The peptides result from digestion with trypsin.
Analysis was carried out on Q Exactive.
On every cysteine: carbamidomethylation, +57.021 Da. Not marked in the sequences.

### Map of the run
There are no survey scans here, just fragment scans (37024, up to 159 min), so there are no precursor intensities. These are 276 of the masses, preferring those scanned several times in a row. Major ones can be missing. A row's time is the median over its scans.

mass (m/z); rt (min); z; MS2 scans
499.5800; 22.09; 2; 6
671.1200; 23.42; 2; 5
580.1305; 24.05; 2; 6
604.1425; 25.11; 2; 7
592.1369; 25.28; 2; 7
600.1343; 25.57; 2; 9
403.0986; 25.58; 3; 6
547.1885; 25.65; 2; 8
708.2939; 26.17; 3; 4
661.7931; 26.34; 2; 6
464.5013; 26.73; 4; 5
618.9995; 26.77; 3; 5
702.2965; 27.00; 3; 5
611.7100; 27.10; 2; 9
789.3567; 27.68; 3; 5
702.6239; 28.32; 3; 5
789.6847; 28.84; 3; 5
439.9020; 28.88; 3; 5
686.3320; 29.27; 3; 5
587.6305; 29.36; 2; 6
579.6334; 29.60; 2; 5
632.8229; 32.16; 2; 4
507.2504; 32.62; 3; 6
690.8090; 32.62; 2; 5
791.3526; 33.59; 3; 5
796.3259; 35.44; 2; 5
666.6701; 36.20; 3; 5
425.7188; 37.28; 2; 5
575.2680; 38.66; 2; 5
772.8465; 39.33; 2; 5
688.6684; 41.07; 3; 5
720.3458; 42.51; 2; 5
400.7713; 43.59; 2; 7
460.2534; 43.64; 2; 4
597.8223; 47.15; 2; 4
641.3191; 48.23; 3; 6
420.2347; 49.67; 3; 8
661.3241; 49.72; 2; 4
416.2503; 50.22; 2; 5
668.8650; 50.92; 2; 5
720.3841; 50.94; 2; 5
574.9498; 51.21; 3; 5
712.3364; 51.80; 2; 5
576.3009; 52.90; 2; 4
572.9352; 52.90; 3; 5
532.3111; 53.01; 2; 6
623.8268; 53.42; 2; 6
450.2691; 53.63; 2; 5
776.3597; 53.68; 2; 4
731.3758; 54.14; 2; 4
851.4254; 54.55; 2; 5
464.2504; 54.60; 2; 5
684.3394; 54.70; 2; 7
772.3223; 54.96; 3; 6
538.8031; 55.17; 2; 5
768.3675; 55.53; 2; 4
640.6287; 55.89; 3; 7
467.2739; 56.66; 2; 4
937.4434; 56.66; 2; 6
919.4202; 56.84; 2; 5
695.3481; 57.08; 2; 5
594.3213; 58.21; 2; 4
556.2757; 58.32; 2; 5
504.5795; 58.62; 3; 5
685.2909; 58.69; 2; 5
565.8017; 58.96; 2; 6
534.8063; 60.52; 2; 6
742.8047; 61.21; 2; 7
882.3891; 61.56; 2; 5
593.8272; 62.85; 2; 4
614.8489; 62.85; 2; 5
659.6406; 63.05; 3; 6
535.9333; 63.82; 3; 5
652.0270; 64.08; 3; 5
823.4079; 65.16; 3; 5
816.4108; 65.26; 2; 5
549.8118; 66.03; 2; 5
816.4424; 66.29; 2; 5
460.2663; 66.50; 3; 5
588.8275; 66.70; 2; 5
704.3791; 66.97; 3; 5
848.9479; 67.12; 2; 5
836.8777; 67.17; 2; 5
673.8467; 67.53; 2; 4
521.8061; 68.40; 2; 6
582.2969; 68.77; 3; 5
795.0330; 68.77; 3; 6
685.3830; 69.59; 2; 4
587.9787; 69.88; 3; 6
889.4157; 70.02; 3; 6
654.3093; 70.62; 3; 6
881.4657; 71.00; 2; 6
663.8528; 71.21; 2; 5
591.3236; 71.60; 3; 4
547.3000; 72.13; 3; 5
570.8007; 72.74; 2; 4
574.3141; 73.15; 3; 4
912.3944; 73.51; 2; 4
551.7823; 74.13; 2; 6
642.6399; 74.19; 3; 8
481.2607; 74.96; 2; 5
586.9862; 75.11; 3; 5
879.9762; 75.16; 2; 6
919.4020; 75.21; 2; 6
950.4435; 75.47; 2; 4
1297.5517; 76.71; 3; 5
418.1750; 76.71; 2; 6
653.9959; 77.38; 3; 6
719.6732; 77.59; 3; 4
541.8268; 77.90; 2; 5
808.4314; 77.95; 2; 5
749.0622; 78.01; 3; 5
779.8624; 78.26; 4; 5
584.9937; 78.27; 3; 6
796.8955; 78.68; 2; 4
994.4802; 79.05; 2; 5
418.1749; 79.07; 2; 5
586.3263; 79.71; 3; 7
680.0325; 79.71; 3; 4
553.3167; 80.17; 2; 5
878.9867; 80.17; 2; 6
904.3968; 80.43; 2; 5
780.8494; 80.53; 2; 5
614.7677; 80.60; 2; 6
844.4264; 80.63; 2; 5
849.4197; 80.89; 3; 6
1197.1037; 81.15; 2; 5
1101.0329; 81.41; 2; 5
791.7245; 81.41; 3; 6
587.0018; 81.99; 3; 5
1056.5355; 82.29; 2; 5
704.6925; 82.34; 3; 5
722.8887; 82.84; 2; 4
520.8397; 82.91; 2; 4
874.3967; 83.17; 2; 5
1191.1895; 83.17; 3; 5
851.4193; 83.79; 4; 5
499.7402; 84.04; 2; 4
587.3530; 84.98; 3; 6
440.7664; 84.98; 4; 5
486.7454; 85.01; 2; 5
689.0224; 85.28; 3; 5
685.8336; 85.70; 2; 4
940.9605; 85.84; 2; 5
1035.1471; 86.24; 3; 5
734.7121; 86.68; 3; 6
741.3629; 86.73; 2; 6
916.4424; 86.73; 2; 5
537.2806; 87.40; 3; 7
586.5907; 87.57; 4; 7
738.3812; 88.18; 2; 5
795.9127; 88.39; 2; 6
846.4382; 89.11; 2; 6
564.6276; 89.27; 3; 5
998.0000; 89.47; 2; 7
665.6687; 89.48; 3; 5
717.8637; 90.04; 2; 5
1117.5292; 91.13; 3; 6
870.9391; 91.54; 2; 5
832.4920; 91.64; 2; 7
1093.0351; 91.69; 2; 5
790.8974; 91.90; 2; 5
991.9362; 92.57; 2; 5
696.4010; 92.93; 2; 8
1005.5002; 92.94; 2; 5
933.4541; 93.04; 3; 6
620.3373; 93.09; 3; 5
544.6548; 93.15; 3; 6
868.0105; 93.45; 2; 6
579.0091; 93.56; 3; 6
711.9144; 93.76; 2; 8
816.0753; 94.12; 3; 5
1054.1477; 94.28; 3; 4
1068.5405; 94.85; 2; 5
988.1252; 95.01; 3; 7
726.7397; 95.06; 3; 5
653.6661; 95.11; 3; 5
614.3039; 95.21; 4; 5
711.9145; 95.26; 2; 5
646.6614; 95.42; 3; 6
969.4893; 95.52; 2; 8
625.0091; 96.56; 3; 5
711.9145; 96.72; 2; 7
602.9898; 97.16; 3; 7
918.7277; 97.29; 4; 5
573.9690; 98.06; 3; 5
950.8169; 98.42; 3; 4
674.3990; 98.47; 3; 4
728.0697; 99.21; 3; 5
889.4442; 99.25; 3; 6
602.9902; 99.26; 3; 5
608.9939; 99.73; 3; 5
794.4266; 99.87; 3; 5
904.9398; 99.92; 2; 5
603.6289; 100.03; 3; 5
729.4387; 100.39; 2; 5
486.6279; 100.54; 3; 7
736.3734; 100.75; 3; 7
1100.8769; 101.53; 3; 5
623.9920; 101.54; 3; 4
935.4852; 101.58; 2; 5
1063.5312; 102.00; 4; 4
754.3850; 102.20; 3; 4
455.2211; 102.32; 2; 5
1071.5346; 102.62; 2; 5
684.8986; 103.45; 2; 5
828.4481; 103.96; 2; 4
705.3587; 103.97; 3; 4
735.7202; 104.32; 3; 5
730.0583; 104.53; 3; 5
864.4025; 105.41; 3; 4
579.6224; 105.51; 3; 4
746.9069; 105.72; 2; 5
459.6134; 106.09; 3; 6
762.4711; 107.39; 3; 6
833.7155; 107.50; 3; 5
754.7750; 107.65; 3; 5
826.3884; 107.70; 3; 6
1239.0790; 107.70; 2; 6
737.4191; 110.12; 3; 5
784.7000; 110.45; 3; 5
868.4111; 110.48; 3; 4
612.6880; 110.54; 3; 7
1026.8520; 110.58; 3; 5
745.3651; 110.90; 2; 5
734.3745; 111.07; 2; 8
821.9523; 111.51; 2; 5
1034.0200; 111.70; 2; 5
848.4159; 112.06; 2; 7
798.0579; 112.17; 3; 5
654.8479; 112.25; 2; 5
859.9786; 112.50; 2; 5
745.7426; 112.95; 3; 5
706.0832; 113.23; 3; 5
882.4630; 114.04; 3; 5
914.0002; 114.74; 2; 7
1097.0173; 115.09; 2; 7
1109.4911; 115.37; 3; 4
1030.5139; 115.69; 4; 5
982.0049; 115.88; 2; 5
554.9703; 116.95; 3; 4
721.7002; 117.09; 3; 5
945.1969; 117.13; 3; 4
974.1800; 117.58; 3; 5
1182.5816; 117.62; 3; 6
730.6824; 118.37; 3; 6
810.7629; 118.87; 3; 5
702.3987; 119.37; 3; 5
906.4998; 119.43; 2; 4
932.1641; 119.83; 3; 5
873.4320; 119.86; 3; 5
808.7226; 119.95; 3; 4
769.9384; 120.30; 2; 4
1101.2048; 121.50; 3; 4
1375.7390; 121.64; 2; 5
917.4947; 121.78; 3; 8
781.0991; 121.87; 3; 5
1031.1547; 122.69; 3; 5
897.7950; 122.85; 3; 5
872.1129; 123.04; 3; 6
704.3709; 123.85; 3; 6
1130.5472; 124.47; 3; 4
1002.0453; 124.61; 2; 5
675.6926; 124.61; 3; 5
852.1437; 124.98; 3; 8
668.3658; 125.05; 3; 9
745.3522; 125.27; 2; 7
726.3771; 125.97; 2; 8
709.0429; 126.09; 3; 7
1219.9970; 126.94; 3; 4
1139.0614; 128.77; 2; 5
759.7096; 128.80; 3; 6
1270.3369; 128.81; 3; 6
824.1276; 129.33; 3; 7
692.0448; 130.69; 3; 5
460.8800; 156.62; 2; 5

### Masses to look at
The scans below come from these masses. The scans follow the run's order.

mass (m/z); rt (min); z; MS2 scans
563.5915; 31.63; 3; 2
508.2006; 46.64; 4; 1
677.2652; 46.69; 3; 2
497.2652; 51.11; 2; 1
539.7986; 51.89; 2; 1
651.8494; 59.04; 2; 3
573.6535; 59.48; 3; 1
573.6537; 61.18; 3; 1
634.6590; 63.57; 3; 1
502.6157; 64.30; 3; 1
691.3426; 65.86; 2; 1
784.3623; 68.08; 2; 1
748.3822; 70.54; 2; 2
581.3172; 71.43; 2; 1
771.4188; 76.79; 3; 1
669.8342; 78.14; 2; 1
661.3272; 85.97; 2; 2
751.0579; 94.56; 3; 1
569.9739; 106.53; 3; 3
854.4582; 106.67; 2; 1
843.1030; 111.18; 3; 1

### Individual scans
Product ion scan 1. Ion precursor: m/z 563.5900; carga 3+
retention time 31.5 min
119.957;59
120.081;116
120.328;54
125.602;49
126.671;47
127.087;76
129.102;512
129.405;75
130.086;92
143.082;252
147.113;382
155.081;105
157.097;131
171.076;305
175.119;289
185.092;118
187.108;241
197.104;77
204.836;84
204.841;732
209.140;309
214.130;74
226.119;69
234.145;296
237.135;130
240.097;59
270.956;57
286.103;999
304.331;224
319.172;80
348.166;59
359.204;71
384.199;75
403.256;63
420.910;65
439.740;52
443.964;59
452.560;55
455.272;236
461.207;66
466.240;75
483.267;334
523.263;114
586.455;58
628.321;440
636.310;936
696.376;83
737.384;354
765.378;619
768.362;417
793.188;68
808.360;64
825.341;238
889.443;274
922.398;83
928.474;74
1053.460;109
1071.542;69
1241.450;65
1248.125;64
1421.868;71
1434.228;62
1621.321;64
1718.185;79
Annotated peaks: 286.103 [P[+15.9949]GD internal], 636.310 [y6], 768.362 [b8], 483.267 [b5], 175.119 [y1], 455.272 [a5], 120.081 [imm. F], 523.263 [y5], 1053.460 [b11], 319.172 [y3], 197.104 [b2-NH3], 384.199 [b4], 466.240 [y4], 214.130 [b2], 461.207 [y9(2+)], 808.360 [y8]
Call: GRP[+15.9949]GVP[+15.9949]GDP[+15.9949]GDP[+15.9949]GFSGR (uncertain, 40%)

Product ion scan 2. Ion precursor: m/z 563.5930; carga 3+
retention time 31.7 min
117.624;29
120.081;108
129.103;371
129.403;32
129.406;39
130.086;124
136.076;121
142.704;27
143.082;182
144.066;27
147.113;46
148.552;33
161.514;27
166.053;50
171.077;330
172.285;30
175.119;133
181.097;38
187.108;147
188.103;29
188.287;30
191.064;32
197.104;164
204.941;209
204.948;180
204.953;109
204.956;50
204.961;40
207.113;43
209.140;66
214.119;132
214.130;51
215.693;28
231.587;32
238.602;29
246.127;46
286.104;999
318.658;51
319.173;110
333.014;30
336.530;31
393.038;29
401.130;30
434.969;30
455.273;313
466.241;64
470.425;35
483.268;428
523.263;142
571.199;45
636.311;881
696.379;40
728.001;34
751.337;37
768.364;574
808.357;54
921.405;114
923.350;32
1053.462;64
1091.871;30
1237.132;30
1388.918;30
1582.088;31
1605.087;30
Annotated peaks: 286.104 [P[+15.9949]GD internal], 636.311 [y6], 768.364 [b8], 483.268 [b5], 455.273 [a5], 197.104 [b2-NH3], 523.263 [y5], 175.119 [y1], 921.405 [y9], 319.173 [y3], 120.081 [imm. F], 466.241 [y4], 1053.462 [b11], 808.357 [y8], 214.130 [b2], 318.658 [y6(2+)], 571.199 [P[+15.9949]GDP[+15.9949]GD internal], 751.337 [y7], 401.130 [DP[+15.9949]GD internal]
Call: GRP[+15.9949]GVP[+15.9949]GDP[+15.9949]GDP[+15.9949]GFSGR (favoured, 70%)

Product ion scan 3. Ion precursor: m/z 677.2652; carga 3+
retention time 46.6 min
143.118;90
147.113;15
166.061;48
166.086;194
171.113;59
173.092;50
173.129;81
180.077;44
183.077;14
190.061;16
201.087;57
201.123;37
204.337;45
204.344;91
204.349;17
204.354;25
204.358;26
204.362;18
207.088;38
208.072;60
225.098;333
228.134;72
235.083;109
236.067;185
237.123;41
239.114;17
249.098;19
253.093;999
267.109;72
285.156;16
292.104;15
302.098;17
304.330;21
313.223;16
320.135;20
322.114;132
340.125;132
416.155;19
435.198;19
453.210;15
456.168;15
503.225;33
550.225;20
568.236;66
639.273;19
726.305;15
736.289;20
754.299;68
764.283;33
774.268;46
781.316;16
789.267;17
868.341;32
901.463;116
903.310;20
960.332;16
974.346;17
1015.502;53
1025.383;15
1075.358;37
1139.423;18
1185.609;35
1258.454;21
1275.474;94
Annotated peaks: 253.093 [b2], 225.098 [a2], 166.086 [y1], 340.125 [b3], 322.114 [b3-H2O], 235.083 [b2-H2O], 173.129 [SI-CO internal], 267.109 [EH internal], 754.299 [b7], 568.236 [b5], 201.087 [EA internal], 173.092 [EA-CO internal], 237.123 [y2], 201.123 [SI internal], 764.283 [b13(2+)], 503.225 [y4], 736.289 [b7-H2O], 550.225 [b5-H2O], 416.155 [YDH internal], 435.198 [b4-H2O], 249.098 [EH-H2O internal], 1139.423 [y9], 302.098 [DGE internal], 239.114 [EH-CO internal], 781.316 [y6], 1025.383 [y8], 726.305 [a7], 453.210 [b4], 183.077 [EA-H2O internal]
Call: DHSIDGEHNDEYDHEAF (secure, 99%)

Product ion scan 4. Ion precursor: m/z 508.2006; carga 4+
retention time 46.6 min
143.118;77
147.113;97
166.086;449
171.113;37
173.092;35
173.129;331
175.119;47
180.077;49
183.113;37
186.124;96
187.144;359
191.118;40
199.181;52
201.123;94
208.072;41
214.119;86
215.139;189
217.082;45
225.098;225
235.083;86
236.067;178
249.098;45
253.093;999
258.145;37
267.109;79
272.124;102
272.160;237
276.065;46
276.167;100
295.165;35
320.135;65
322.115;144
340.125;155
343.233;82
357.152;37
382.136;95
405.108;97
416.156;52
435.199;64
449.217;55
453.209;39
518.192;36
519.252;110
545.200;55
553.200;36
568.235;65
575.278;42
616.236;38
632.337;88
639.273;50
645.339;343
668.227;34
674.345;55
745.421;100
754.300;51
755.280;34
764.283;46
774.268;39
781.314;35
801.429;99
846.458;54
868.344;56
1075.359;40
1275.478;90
Same neutral mass as scan 3, at another charge and at about the same time. The peaks in common include that scan's b2, b3, b4, b5, b7, b13(2+), y1 and y6.
Annotated peaks: 253.093 [b2], 166.086 [y1], 225.098 [a2], 340.125 [b3], 322.115 [b3-H2O], 382.136 [DHE internal], 235.083 [b2-H2O], 568.235 [b5], 435.199 [b4-H2O], 545.200 [EYDH internal], 416.156 [YDH internal], 754.300 [b7], 764.283 [b13(2+)], 453.209 [b4], 616.236 [b11-H2O(2+)], 781.314 [y6], 755.280 [b13-H2O(2+)]
Call: DHSIDGEHNDEYDHEAF (secure, 99%)

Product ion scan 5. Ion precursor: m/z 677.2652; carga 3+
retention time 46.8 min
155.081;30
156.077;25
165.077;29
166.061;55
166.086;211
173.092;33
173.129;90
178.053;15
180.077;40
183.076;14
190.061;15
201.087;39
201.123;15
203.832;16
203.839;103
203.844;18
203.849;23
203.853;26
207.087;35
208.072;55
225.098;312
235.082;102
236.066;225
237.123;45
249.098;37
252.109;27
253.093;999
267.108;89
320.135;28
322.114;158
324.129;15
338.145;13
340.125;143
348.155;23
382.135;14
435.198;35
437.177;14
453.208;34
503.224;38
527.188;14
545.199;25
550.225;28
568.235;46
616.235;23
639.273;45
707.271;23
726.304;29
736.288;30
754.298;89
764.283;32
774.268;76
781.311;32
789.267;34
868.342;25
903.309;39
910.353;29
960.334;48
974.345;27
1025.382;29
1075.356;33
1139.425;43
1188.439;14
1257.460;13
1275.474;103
Same precursor as scan 3 and at about the same time. Shared peaks include that scan's b7, b13(2+), y1, y2, y4, y6, y8 and y9.
Annotated peaks: 253.093 [b2], 225.098 [a2], 166.086 [y1], 322.114 [b3-H2O], 340.125 [b3], 235.082 [b2-H2O], 173.129 [SI-CO internal], 754.298 [b7], 267.108 [EH internal], 568.235 [b5], 237.123 [y2], 1139.425 [y9], 201.087 [EA internal], 503.224 [y4], 249.098 [EH-H2O internal], 435.198 [b4-H2O], 453.208 [b4], 173.092 [EA-CO internal], 781.311 [y6], 764.283 [b13(2+)], 736.288 [b7-H2O], 726.304 [a7], 1025.382 [y8], 910.353 [y7], 550.225 [b5-H2O], 320.135 [HEA-H2O internal], 252.109 [HN internal], 545.199 [EYDH internal], 348.155 [y3-H2O], 616.235 [b11-H2O(2+)], 201.123 [SI internal], 324.129 [GEH internal], 437.177 [b8-H2O(2+)], 183.076 [EA-H2O internal], 382.135 [DHE internal], 338.145 [HEA internal]
Call: DHSIDGEHNDEYDHEAF (secure, 99%)

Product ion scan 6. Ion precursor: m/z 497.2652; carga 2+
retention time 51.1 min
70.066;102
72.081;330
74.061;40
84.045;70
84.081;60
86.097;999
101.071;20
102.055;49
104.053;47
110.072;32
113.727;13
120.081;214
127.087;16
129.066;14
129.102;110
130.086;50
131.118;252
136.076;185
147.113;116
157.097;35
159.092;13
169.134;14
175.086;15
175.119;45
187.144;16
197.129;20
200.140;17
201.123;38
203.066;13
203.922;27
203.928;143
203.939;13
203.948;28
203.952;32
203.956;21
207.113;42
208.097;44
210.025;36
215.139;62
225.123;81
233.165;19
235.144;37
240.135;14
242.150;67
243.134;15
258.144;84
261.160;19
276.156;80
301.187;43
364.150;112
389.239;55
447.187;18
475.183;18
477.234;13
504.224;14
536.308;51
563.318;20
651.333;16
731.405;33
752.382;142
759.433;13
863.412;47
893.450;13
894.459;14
Annotated peaks: 86.097 [imm. L/I], 120.081 [imm. F], 752.382 [y6], 147.113 [y1], 364.150 [TDF internal], 129.102 [y1-H2O], 258.144 [y2-H2O], 225.123 [b2-NH3], 276.156 [y2], 84.045 [imm. E-H2O], 242.150 [b2], 215.139 [IE-CO internal], 84.081 [imm. K-NH3], 389.239 [y3], 536.308 [y4], 130.086 [y1-NH3], 102.055 [imm. E], 863.412 [y7-NH3], 74.061 [imm. T], 101.071 [imm. Q], 261.160 [FI internal], 233.165 [FI-CO internal], 651.333 [y5], 243.134 [IE internal], 477.234 [TDFI internal]
Call: LQTDFIEK (secure, 99%)

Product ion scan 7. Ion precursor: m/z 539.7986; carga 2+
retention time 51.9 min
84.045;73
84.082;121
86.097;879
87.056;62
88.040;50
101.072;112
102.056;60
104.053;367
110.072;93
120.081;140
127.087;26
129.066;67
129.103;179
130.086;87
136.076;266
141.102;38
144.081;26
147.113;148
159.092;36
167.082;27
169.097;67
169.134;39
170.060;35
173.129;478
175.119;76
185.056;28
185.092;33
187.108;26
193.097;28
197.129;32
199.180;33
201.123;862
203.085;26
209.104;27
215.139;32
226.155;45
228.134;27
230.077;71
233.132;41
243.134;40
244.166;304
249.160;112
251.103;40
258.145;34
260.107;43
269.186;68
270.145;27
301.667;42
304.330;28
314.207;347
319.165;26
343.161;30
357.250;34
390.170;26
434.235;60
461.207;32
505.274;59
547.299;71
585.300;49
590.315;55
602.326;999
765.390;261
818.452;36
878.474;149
Annotated peaks: 602.326 [y6], 86.097 [imm. L/I], 201.123 [b2], 173.129 [a2], 314.207 [b3], 136.076 [imm. Y], 765.390 [y7], 878.474 [y8], 175.119 [y1], 169.097 [PA internal], 434.235 [y4], 505.274 [y5], 585.300 [y6-NH3], 301.667 [y6(2+)], 141.102 [PA-CO internal], 270.145 [PAT internal]
Call: SLLYPATTGR (secure, 99%)

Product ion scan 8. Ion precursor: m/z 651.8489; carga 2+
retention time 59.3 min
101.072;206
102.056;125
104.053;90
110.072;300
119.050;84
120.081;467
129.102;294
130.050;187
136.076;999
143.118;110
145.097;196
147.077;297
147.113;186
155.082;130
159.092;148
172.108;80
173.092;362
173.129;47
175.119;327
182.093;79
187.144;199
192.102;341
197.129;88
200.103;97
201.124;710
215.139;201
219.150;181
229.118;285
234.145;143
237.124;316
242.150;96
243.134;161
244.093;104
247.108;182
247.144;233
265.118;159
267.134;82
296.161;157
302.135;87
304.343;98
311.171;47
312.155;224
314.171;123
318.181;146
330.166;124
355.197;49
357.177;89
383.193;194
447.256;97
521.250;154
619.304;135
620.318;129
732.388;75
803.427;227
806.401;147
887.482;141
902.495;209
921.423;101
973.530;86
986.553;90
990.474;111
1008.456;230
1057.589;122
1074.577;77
Annotated peaks: 201.124 [a2], 129.102 [y1-H2O], 229.118 [b2], 803.427 [y7], 312.155 [b3-H2O], 902.495 [y8], 383.193 [b4-H2O], 147.113 [y1], 234.145 [y2], 102.056 [imm. E], 330.166 [b3], 447.256 [y4], 357.177 [NEL internal], 973.530 [y9], 1074.577 [y10]
Call: DLTAVNELNVSK (secure, 99%)

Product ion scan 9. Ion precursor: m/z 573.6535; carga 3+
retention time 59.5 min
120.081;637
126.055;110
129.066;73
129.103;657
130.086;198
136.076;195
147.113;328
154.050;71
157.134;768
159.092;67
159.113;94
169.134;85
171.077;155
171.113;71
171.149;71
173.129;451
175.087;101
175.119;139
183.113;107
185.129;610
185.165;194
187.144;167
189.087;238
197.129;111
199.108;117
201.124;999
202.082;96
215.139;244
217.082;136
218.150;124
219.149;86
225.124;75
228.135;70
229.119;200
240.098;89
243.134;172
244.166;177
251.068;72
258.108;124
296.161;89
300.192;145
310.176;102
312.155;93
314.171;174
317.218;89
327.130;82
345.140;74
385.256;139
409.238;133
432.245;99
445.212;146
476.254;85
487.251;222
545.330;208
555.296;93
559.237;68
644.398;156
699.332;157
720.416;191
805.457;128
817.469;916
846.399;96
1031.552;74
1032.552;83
Annotated peaks: 817.469 [y7], 157.134 [a2], 185.129 [b2], 720.416 [y6], 314.171 [b3], 175.119 [y1], 385.256 [y3], 409.238 [y7(2+)], 296.161 [b3-H2O]
Call: ALELSSTSLPPTHPIR (probable, 90%)

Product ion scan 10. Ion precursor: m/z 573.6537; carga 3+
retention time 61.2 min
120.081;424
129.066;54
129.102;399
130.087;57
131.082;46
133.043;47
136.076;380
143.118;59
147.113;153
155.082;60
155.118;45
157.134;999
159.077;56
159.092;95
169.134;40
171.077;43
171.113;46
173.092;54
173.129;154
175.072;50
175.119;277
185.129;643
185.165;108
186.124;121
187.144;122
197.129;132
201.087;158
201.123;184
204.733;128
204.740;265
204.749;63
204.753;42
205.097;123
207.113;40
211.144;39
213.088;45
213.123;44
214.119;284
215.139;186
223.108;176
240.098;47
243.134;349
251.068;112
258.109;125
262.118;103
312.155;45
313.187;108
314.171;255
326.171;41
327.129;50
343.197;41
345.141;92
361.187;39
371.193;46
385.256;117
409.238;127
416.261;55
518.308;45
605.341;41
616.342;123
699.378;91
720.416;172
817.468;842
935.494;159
Same precursor as scan 9, but 2 min later. Recurring here: scan 9's b2, b3, y1, y3, y6, y7 and y7(2+).
Annotated peaks: 157.134 [a2], 817.468 [y7], 185.129 [b2], 175.119 [y1], 314.171 [b3], 720.416 [y6], 409.238 [y7(2+)], 385.256 [y3]
Call: ALELSSTSLPPTHPIR (probable, 90%)

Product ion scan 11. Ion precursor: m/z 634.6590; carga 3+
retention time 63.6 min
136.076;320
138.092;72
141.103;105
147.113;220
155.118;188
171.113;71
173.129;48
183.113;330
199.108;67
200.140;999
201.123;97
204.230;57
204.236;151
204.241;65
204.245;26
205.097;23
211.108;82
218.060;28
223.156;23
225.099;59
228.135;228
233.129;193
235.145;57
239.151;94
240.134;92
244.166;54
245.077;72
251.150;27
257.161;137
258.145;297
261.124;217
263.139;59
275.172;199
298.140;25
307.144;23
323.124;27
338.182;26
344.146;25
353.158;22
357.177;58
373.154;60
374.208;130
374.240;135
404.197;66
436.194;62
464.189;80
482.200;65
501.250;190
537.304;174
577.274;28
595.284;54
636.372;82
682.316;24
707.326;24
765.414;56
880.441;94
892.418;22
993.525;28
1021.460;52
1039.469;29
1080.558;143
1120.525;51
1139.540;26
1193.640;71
Annotated peaks: 200.140 [a2], 183.113 [LS-H2O internal], 136.076 [imm. Y], 258.145 [y2-NH3], 228.135 [b2], 147.113 [y1], 275.172 [y2], 537.304 [y4], 1080.558 [y9], 257.161 [y2-H2O], 374.240 [y3], 374.208 [y6-H2O(2+)], 201.123 [LS internal], 880.441 [y7], 211.108 [b2-NH3], 636.372 [y5], 245.077 [DE internal], 138.092 [y2(2+)], 1193.640 [y10], 482.200 [EQSH internal], 225.099 [SH internal], 263.139 [VY internal], 357.177 [b3], 235.145 [VY-CO internal], 765.414 [y6], 1120.525 [b10-NH3], 173.129 [LS-CO internal], 993.525 [y8], 251.150 [HL internal], 338.182 [SHL internal], 344.146 [DEV internal], 223.156 [HL-CO internal], 892.418 [b8-NH3], 353.158 [QSH internal]
Call: NLEQSHLSLDEVYVQK (favoured, 75%)

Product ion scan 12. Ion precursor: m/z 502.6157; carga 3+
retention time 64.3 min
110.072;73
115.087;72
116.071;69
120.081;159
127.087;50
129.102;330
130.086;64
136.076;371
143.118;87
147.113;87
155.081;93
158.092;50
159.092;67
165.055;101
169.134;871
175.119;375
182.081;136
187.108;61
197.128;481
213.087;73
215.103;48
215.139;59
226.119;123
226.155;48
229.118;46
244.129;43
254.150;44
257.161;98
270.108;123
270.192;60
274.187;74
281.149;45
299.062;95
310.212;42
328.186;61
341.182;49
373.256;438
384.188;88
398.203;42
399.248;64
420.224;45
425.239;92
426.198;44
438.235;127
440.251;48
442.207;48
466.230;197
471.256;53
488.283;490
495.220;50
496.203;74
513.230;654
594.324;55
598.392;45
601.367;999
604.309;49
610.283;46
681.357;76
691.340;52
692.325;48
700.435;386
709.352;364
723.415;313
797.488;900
Annotated peaks: 601.367 [y5], 797.488 [y7], 169.134 [PV-CO internal], 513.230 [b5], 488.283 [y4], 197.128 [PV internal], 373.256 [y3], 700.435 [y6], 175.119 [y1], 709.352 [b7], 466.230 [PDGPV internal], 270.108 [PDG internal], 226.119 [b2-H2O], 257.161 [y2-NH3], 155.081 [GP internal], 425.239 [PVID internal], 681.357 [a7], 274.187 [y2], 496.203 [b5-NH3], 213.087 [PD internal], 399.248 [y7(2+)], 328.186 [VID internal], 187.108 [DV-CO internal], 471.256 [y4-NH3], 691.340 [b7-H2O], 158.092 [y1-NH3], 495.220 [b5-H2O], 127.087 [GP-CO internal], 341.182 [b3], 215.103 [DV internal], 692.325 [b7-NH3], 226.155 [KP internal], 229.118 [ID internal], 610.283 [b6], 254.150 [GPV internal], 244.129 [b2], 310.212 [PVI internal], 398.203 [KPDG internal]
Call: DKPDGPVPVIDVVR (probable, 95%)

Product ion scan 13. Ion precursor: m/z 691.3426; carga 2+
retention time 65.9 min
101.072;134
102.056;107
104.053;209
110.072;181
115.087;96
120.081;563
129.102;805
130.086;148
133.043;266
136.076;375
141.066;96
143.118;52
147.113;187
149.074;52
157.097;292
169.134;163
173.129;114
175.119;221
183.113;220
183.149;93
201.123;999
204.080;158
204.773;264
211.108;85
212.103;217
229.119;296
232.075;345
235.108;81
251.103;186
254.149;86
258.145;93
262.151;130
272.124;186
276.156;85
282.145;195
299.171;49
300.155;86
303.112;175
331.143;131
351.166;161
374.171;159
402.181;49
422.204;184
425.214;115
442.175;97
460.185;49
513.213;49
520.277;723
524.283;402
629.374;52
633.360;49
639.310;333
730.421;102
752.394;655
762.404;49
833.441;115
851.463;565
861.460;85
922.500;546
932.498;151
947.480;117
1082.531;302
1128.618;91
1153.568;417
Annotated peaks: 201.123 [a2], 752.394 [y6], 851.463 [y7], 922.500 [y8], 1153.568 [y10], 524.283 [y4], 136.076 [imm. Y], 232.075 [AC internal], 639.310 [y5], 1082.531 [y9], 229.119 [b2], 133.043 [imm. C(cam)], 175.119 [y1], 282.145 [b3-H2O], 251.103 [YS internal], 303.112 [ACA internal], 204.080 [AC-CO internal], 331.143 [VAC internal], 262.151 [y2], 425.214 [y3], 102.056 [a1], 442.175 [b4-H2O], 300.155 [b3], 211.108 [b2-H2O], 460.185 [b4], 513.213 [b5-H2O], 402.181 [VACA internal]
Call: EVACAVLDVYSR (secure, 99%)

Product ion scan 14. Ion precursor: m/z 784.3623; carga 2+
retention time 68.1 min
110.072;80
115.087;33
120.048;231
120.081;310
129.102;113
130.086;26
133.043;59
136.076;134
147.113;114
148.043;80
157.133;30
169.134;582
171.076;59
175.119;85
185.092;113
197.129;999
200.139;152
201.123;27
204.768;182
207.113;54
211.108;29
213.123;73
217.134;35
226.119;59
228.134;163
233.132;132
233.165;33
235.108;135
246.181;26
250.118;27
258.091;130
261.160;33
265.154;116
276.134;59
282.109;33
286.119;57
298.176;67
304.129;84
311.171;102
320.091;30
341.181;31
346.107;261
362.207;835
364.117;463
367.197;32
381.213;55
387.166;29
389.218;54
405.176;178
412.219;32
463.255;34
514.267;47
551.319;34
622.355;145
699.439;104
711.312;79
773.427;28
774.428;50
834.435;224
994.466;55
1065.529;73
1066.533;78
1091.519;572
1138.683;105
Annotated peaks: 1091.519 [y10], 364.117 [b3], 120.081 [imm. F], 346.107 [b3-H2O], 834.435 [y8], 622.355 [y6], 147.113 [y1], 129.102 [y1-H2O], 133.043 [imm. C(cam)], 381.213 [y3], 994.466 [y9], 551.319 [y5], 130.086 [y1-NH3]
Call: DTM[+15.9949]IPCPDAGLSFK (secure, 99%)

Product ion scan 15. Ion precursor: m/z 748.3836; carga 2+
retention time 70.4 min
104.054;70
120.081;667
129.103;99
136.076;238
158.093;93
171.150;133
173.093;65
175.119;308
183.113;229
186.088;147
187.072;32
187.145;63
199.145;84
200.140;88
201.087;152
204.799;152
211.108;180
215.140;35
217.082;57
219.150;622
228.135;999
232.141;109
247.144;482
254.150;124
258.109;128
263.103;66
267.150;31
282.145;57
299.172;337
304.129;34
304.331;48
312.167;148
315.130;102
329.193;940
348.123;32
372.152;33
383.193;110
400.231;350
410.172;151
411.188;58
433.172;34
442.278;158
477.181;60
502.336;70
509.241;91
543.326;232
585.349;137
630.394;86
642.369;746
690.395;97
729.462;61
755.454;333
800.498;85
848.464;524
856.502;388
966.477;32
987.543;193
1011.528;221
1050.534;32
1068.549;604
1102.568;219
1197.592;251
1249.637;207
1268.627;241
Annotated peaks: 228.135 [b2], 329.193 [y3], 120.081 [imm. F], 1068.549 [y10], 848.464 [y8], 299.172 [b3], 175.119 [y1], 1197.592 [y11], 1268.627 [y12], 136.076 [imm. Y], 543.326 [y5], 1011.528 [y9], 211.108 [b2-NH3], 442.278 [y4], 201.087 [AE internal], 312.167 [y3-NH3], 186.088 [NA internal], 258.109 [AEG internal], 232.141 [y2], 315.130 [NAE internal], 690.395 [y6], 158.093 [y1-NH3], 200.140 [a2], 173.093 [AE-CO internal], 187.145 [TL-CO internal], 411.188 [b4-NH3], 282.145 [b3-NH3], 215.140 [TL internal], 372.152 [NAEG internal], 1050.534 [y10-H2O], 187.072 [EG internal]
Call: LNAEGYTGFTLPGR (secure, 99%)

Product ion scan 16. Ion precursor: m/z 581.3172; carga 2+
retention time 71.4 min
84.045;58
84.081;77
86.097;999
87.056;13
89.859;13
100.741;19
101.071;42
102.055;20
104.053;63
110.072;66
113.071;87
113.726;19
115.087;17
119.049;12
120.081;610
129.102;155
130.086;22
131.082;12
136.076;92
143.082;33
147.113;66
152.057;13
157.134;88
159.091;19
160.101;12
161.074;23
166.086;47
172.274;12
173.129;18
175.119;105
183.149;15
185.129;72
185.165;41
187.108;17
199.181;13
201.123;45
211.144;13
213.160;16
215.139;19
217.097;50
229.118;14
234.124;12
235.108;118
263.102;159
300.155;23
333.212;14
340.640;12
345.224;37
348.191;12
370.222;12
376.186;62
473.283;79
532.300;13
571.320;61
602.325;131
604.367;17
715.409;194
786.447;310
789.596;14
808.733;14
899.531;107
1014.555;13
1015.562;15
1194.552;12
Annotated peaks: 86.097 [imm. L/I], 120.081 [imm. F], 786.447 [y7], 715.409 [y6], 263.102 [b2], 602.325 [y5], 235.108 [a2], 899.531 [y8], 175.119 [y1], 157.134 [IA-CO internal], 473.283 [y4], 185.129 [IA internal], 376.186 [b3], 84.045 [imm. E-H2O], 201.123 [DI-CO internal], 101.071 [imm. Q], 345.224 [y3], 300.155 [DIA internal], 102.055 [imm. E], 1015.562 [y9 isotope], 229.118 [DI internal], 1014.555 [y9], 348.191 [a3]
Call: FDIALEQGLR (secure, 99%)

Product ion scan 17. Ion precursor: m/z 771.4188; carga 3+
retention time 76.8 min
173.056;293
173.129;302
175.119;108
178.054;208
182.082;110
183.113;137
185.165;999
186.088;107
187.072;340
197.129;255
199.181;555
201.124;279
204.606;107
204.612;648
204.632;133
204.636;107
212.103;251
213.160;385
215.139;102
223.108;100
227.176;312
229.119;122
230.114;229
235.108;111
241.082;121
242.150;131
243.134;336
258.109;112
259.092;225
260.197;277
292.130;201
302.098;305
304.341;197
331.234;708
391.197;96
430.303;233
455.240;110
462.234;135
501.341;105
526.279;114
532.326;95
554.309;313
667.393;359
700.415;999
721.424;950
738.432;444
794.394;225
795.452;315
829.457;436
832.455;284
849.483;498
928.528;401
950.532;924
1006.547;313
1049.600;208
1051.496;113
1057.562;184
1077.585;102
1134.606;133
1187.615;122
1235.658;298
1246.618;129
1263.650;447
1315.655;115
Annotated peaks: 185.165 [a2], 721.424 [y7], 950.532 [y9], 331.234 [y3], 849.483 [y8], 1263.650 [b13], 738.432 [b7], 213.160 [b2], 667.393 [b6], 187.072 [GE internal], 795.452 [b8], 554.309 [b5], 1006.547 [b10], 173.129 [VT-CO internal], 1235.658 [y12], 832.455 [y8-NH3], 201.124 [VT internal], 260.197 [y2], 212.103 [PN internal], 430.303 [y4], 230.114 [TQ internal], 1049.600 [y10], 292.130 [GYA internal], 183.113 [VT-H2O internal], 1134.606 [b12], 242.150 [IAG internal], 1246.618 [b13-NH3], 229.119 [EV internal], 258.109 [AGE internal], 235.108 [YA internal], 455.240 [IGFH internal], 186.088 [NA internal], 501.341 [y5], 1077.585 [b11], 391.197 [GYAV internal]
Call: VIGFHIAGPNAGEVTQGYAVAIK (secure, 99%)

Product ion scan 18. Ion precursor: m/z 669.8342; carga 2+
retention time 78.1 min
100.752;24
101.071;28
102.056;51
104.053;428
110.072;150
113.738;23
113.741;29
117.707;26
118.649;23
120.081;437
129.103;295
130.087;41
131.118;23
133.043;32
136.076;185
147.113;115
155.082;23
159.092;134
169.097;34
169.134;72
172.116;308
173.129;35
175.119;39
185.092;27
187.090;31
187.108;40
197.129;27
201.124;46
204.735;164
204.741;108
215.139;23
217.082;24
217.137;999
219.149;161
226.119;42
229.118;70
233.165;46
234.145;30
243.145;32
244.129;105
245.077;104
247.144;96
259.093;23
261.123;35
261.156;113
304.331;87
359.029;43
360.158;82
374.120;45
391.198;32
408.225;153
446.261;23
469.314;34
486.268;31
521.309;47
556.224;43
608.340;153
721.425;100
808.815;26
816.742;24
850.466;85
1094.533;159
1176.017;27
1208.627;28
Annotated peaks: 217.137 [a2], 120.081 [imm. F], 104.053 [imm. M], 129.103 [y1-H2O], 1094.533 [y9], 608.340 [y5], 408.225 [y3], 147.113 [y1], 261.156 [y2], 244.129 [y2-NH3], 245.077 [DE internal], 721.425 [y6], 850.466 [y7], 360.158 [b3], 229.118 [LD internal], 102.056 [imm. E], 521.309 [y4], 201.124 [IS internal], 374.120 [DEE internal], 130.087 [y1-NH3], 173.129 [IS-CO internal], 391.198 [y3-NH3], 243.145 [y2-H2O], 217.082 [DE-CO internal], 259.093 [EE internal]
Call: MLDEEISLFNK (secure, 99%)

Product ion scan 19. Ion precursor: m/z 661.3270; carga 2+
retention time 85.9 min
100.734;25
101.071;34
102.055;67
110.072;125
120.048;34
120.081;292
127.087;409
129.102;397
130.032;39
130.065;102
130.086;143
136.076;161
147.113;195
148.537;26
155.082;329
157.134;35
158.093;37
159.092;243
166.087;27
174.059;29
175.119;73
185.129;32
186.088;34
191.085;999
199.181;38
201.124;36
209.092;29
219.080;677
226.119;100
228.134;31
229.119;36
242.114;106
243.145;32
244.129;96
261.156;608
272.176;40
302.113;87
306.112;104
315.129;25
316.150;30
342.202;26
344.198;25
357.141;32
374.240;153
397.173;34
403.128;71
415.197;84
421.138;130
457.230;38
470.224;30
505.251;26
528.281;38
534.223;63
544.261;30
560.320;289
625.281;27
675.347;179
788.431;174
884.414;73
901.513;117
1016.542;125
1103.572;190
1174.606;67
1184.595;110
Annotated peaks: 191.085 [a2], 219.080 [b2], 261.156 [y2], 129.102 [y1-H2O], 155.082 [b2-CH4SO], 560.320 [y4], 159.092 [imm. W], 147.113 [y1], 1103.572 [y9], 675.347 [y5], 788.431 [y6], 374.240 [y3], 130.086 [y1-NH3], 421.138 [b4], 1016.542 [y8], 901.513 [y7], 242.114 [b3-CH4SO], 306.112 [b3], 244.129 [y2-NH3], 302.113 [DW internal], 415.197 [LDW internal], 884.414 [b8-CH4SO], 403.128 [b4-H2O], 1174.606 [y10], 534.223 [b5], 528.281 [LLDW internal], 457.230 [DLLD internal], 229.119 [DL internal], 201.124 [DL-CO internal], 120.048 [a1], 243.145 [y2-H2O], 357.141 [b4-CH4SO], 228.134 [IN internal], 316.150 [SDL internal], 470.224 [b5-CH4SO], 342.202 [DLL internal]
Call: M[+15.9949]ASDLLDWINK (secure, 99%)

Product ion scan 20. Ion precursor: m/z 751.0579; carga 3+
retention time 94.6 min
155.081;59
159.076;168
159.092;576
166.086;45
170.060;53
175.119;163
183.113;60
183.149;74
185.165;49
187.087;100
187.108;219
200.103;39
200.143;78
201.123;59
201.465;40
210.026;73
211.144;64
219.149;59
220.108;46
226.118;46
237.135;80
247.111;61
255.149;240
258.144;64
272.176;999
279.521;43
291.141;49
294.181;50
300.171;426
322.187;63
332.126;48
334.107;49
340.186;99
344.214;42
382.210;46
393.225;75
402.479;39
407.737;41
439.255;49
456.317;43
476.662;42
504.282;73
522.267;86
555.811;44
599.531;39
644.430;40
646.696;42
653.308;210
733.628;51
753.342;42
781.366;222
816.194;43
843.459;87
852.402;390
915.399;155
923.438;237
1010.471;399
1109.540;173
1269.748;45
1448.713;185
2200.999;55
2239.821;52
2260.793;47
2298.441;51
Annotated peaks: 272.176 [a2], 159.092 [imm. W], 300.171 [b2], 1010.471 [y9], 852.402 [y7], 923.438 [y8], 781.366 [y6], 187.108 [VS internal], 653.308 [y5], 1448.713 [y13], 1109.540 [y10], 159.076 [SA internal], 175.119 [y1], 340.186 [EPL internal], 522.267 [y4], 393.225 [y3], 183.149 [PL-CO internal], 504.282 [VFKE internal], 211.144 [PL internal], 258.144 [KE internal], 322.187 [y2], 439.255 [PLEV internal], 332.126 [MEA internal], 200.103 [AQ internal]
Call: WIVFKEPLEVSAAQMEAFR (secure, 99%)

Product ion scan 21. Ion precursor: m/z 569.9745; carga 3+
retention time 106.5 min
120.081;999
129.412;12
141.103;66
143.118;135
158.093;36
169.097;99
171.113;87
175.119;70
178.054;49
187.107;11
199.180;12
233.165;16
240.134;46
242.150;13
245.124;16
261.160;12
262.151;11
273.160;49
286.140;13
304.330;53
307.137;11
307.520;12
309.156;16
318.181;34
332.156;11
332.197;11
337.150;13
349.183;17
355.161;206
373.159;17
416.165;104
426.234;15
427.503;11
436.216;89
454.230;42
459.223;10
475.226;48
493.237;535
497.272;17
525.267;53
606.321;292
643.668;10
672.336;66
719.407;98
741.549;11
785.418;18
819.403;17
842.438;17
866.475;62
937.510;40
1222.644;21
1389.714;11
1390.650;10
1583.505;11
Annotated peaks: 120.081 [imm. F], 493.237 [y5], 606.321 [y6], 355.161 [PAAD internal], 143.118 [a2], 169.097 [PA internal], 719.407 [y7], 436.216 [y4], 171.113 [b2], 175.119 [y1], 672.336 [b7], 141.103 [PA-CO internal], 866.475 [y8], 525.267 [PAADVA internal], 475.226 [y5-H2O], 240.134 [PAA internal], 454.230 [PAADV internal], 937.510 [y9], 158.093 [y1-NH3], 318.181 [b3], 1222.644 [y12], 842.438 [b9], 349.183 [y3], 233.165 [LF-CO internal], 245.124 [y2-NH3], 286.140 [ADV internal], 261.160 [LF internal], 332.197 [AFL internal], 262.151 [y2], 332.156 [y3-NH3]
Call: GLFPAADVAFLLGSSSR (secure, 99%)

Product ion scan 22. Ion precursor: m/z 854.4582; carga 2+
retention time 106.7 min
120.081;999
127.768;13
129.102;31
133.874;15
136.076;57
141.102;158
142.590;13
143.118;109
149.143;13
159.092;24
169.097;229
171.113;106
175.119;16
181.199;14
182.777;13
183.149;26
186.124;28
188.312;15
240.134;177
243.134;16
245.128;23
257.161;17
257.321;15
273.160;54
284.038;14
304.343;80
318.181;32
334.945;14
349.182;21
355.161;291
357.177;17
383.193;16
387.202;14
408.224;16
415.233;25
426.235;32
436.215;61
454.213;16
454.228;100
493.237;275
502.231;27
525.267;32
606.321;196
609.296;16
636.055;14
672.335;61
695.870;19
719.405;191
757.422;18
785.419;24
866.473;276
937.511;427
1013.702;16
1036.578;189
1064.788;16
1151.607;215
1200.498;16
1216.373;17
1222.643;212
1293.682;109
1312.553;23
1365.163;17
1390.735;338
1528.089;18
Same neutral mass as scan 21, at another charge and at about the same time. Shared peaks include that scan's y3, y4, y5, y6, y7, y8, y9 and y12.
Annotated peaks: 120.081 [imm. F], 937.511 [y9], 1390.735 [y14], 355.161 [PAAD internal], 866.473 [y8], 493.237 [y5], 169.097 [PA internal], 1151.607 [y11], 1222.643 [y12], 606.321 [y6], 719.405 [y7], 1036.578 [y10], 240.134 [PAA internal], 141.102 [PA-CO internal], 143.118 [a2], 1293.682 [y13], 171.113 [b2], 454.228 [PAADV internal], 672.335 [b7], 436.215 [y4], 318.181 [b3], 525.267 [PAADVA internal], 415.233 [b4], 245.128 [FP internal], 349.182 [y3], 695.870 [y14(2+)], 357.177 [AADV internal], 175.119 [y1], 387.202 [FPAA internal]
Call: GLFPAADVAFLLGSSSR (secure, 99%)

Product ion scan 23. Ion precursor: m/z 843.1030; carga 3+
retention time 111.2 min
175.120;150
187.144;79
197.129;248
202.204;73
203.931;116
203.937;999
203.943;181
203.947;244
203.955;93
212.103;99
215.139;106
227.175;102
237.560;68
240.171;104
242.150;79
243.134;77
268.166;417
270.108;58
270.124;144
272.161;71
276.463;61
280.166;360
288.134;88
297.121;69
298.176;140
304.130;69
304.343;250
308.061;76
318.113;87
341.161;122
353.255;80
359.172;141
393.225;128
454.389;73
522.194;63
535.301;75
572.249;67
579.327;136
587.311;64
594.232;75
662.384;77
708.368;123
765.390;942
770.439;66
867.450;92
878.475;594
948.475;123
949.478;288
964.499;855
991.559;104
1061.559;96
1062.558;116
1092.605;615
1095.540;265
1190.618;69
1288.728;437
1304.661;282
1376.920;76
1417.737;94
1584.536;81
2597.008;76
Annotated peaks: 765.390 [y7], 1092.605 [y10], 878.475 [y8], 1288.728 [y12], 280.166 [PVT-H2O internal], 175.120 [y1], 270.124 [b2-H2O], 359.172 [b3], 298.176 [PVT internal], 579.327 [y5], 393.225 [y3], 708.368 [y6], 341.161 [b3-H2O], 991.559 [y9], 288.134 [b2], 272.161 [AIS internal]
Call: WTAISALEYGM[+15.9949]PVTLIGESVFAR (secure, 99%)

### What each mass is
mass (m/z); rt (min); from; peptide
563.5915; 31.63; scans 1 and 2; GRP[+15.9949]GVP[+15.9949]GDP[+15.9949]GDP[+15.9949]GFSGR (uncertain)
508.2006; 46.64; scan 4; DHSIDGEHNDEYDHEAF
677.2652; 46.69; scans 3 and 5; DHSIDGEHNDEYDHEAF
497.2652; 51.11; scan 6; LQTDFIEK
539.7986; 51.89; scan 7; SLLYPATTGR
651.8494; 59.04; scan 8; DLTAVNELNVSK
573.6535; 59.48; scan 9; ALELSSTSLPPTHPIR
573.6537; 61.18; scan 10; ALELSSTSLPPTHPIR
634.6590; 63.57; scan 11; NLEQSHLSLDEVYVQK (uncertain)
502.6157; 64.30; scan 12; DKPDGPVPVIDVVR
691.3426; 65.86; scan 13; EVACAVLDVYSR
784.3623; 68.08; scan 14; DTM[+15.9949]IPCPDAGLSFK
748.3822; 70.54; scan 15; LNAEGYTGFTLPGR
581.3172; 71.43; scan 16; FDIALEQGLR
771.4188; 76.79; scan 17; VIGFHIAGPNAGEVTQGYAVAIK
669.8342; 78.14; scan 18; MLDEEISLFNK
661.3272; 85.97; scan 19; M[+15.9949]ASDLLDWINK
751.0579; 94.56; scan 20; WIVFKEPLEVSAAQMEAFR
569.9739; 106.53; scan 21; GLFPAADVAFLLGSSSR
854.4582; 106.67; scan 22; GLFPAADVAFLLGSSSR
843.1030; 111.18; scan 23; WTAISALEYGM[+15.9949]PVTLIGESVFAR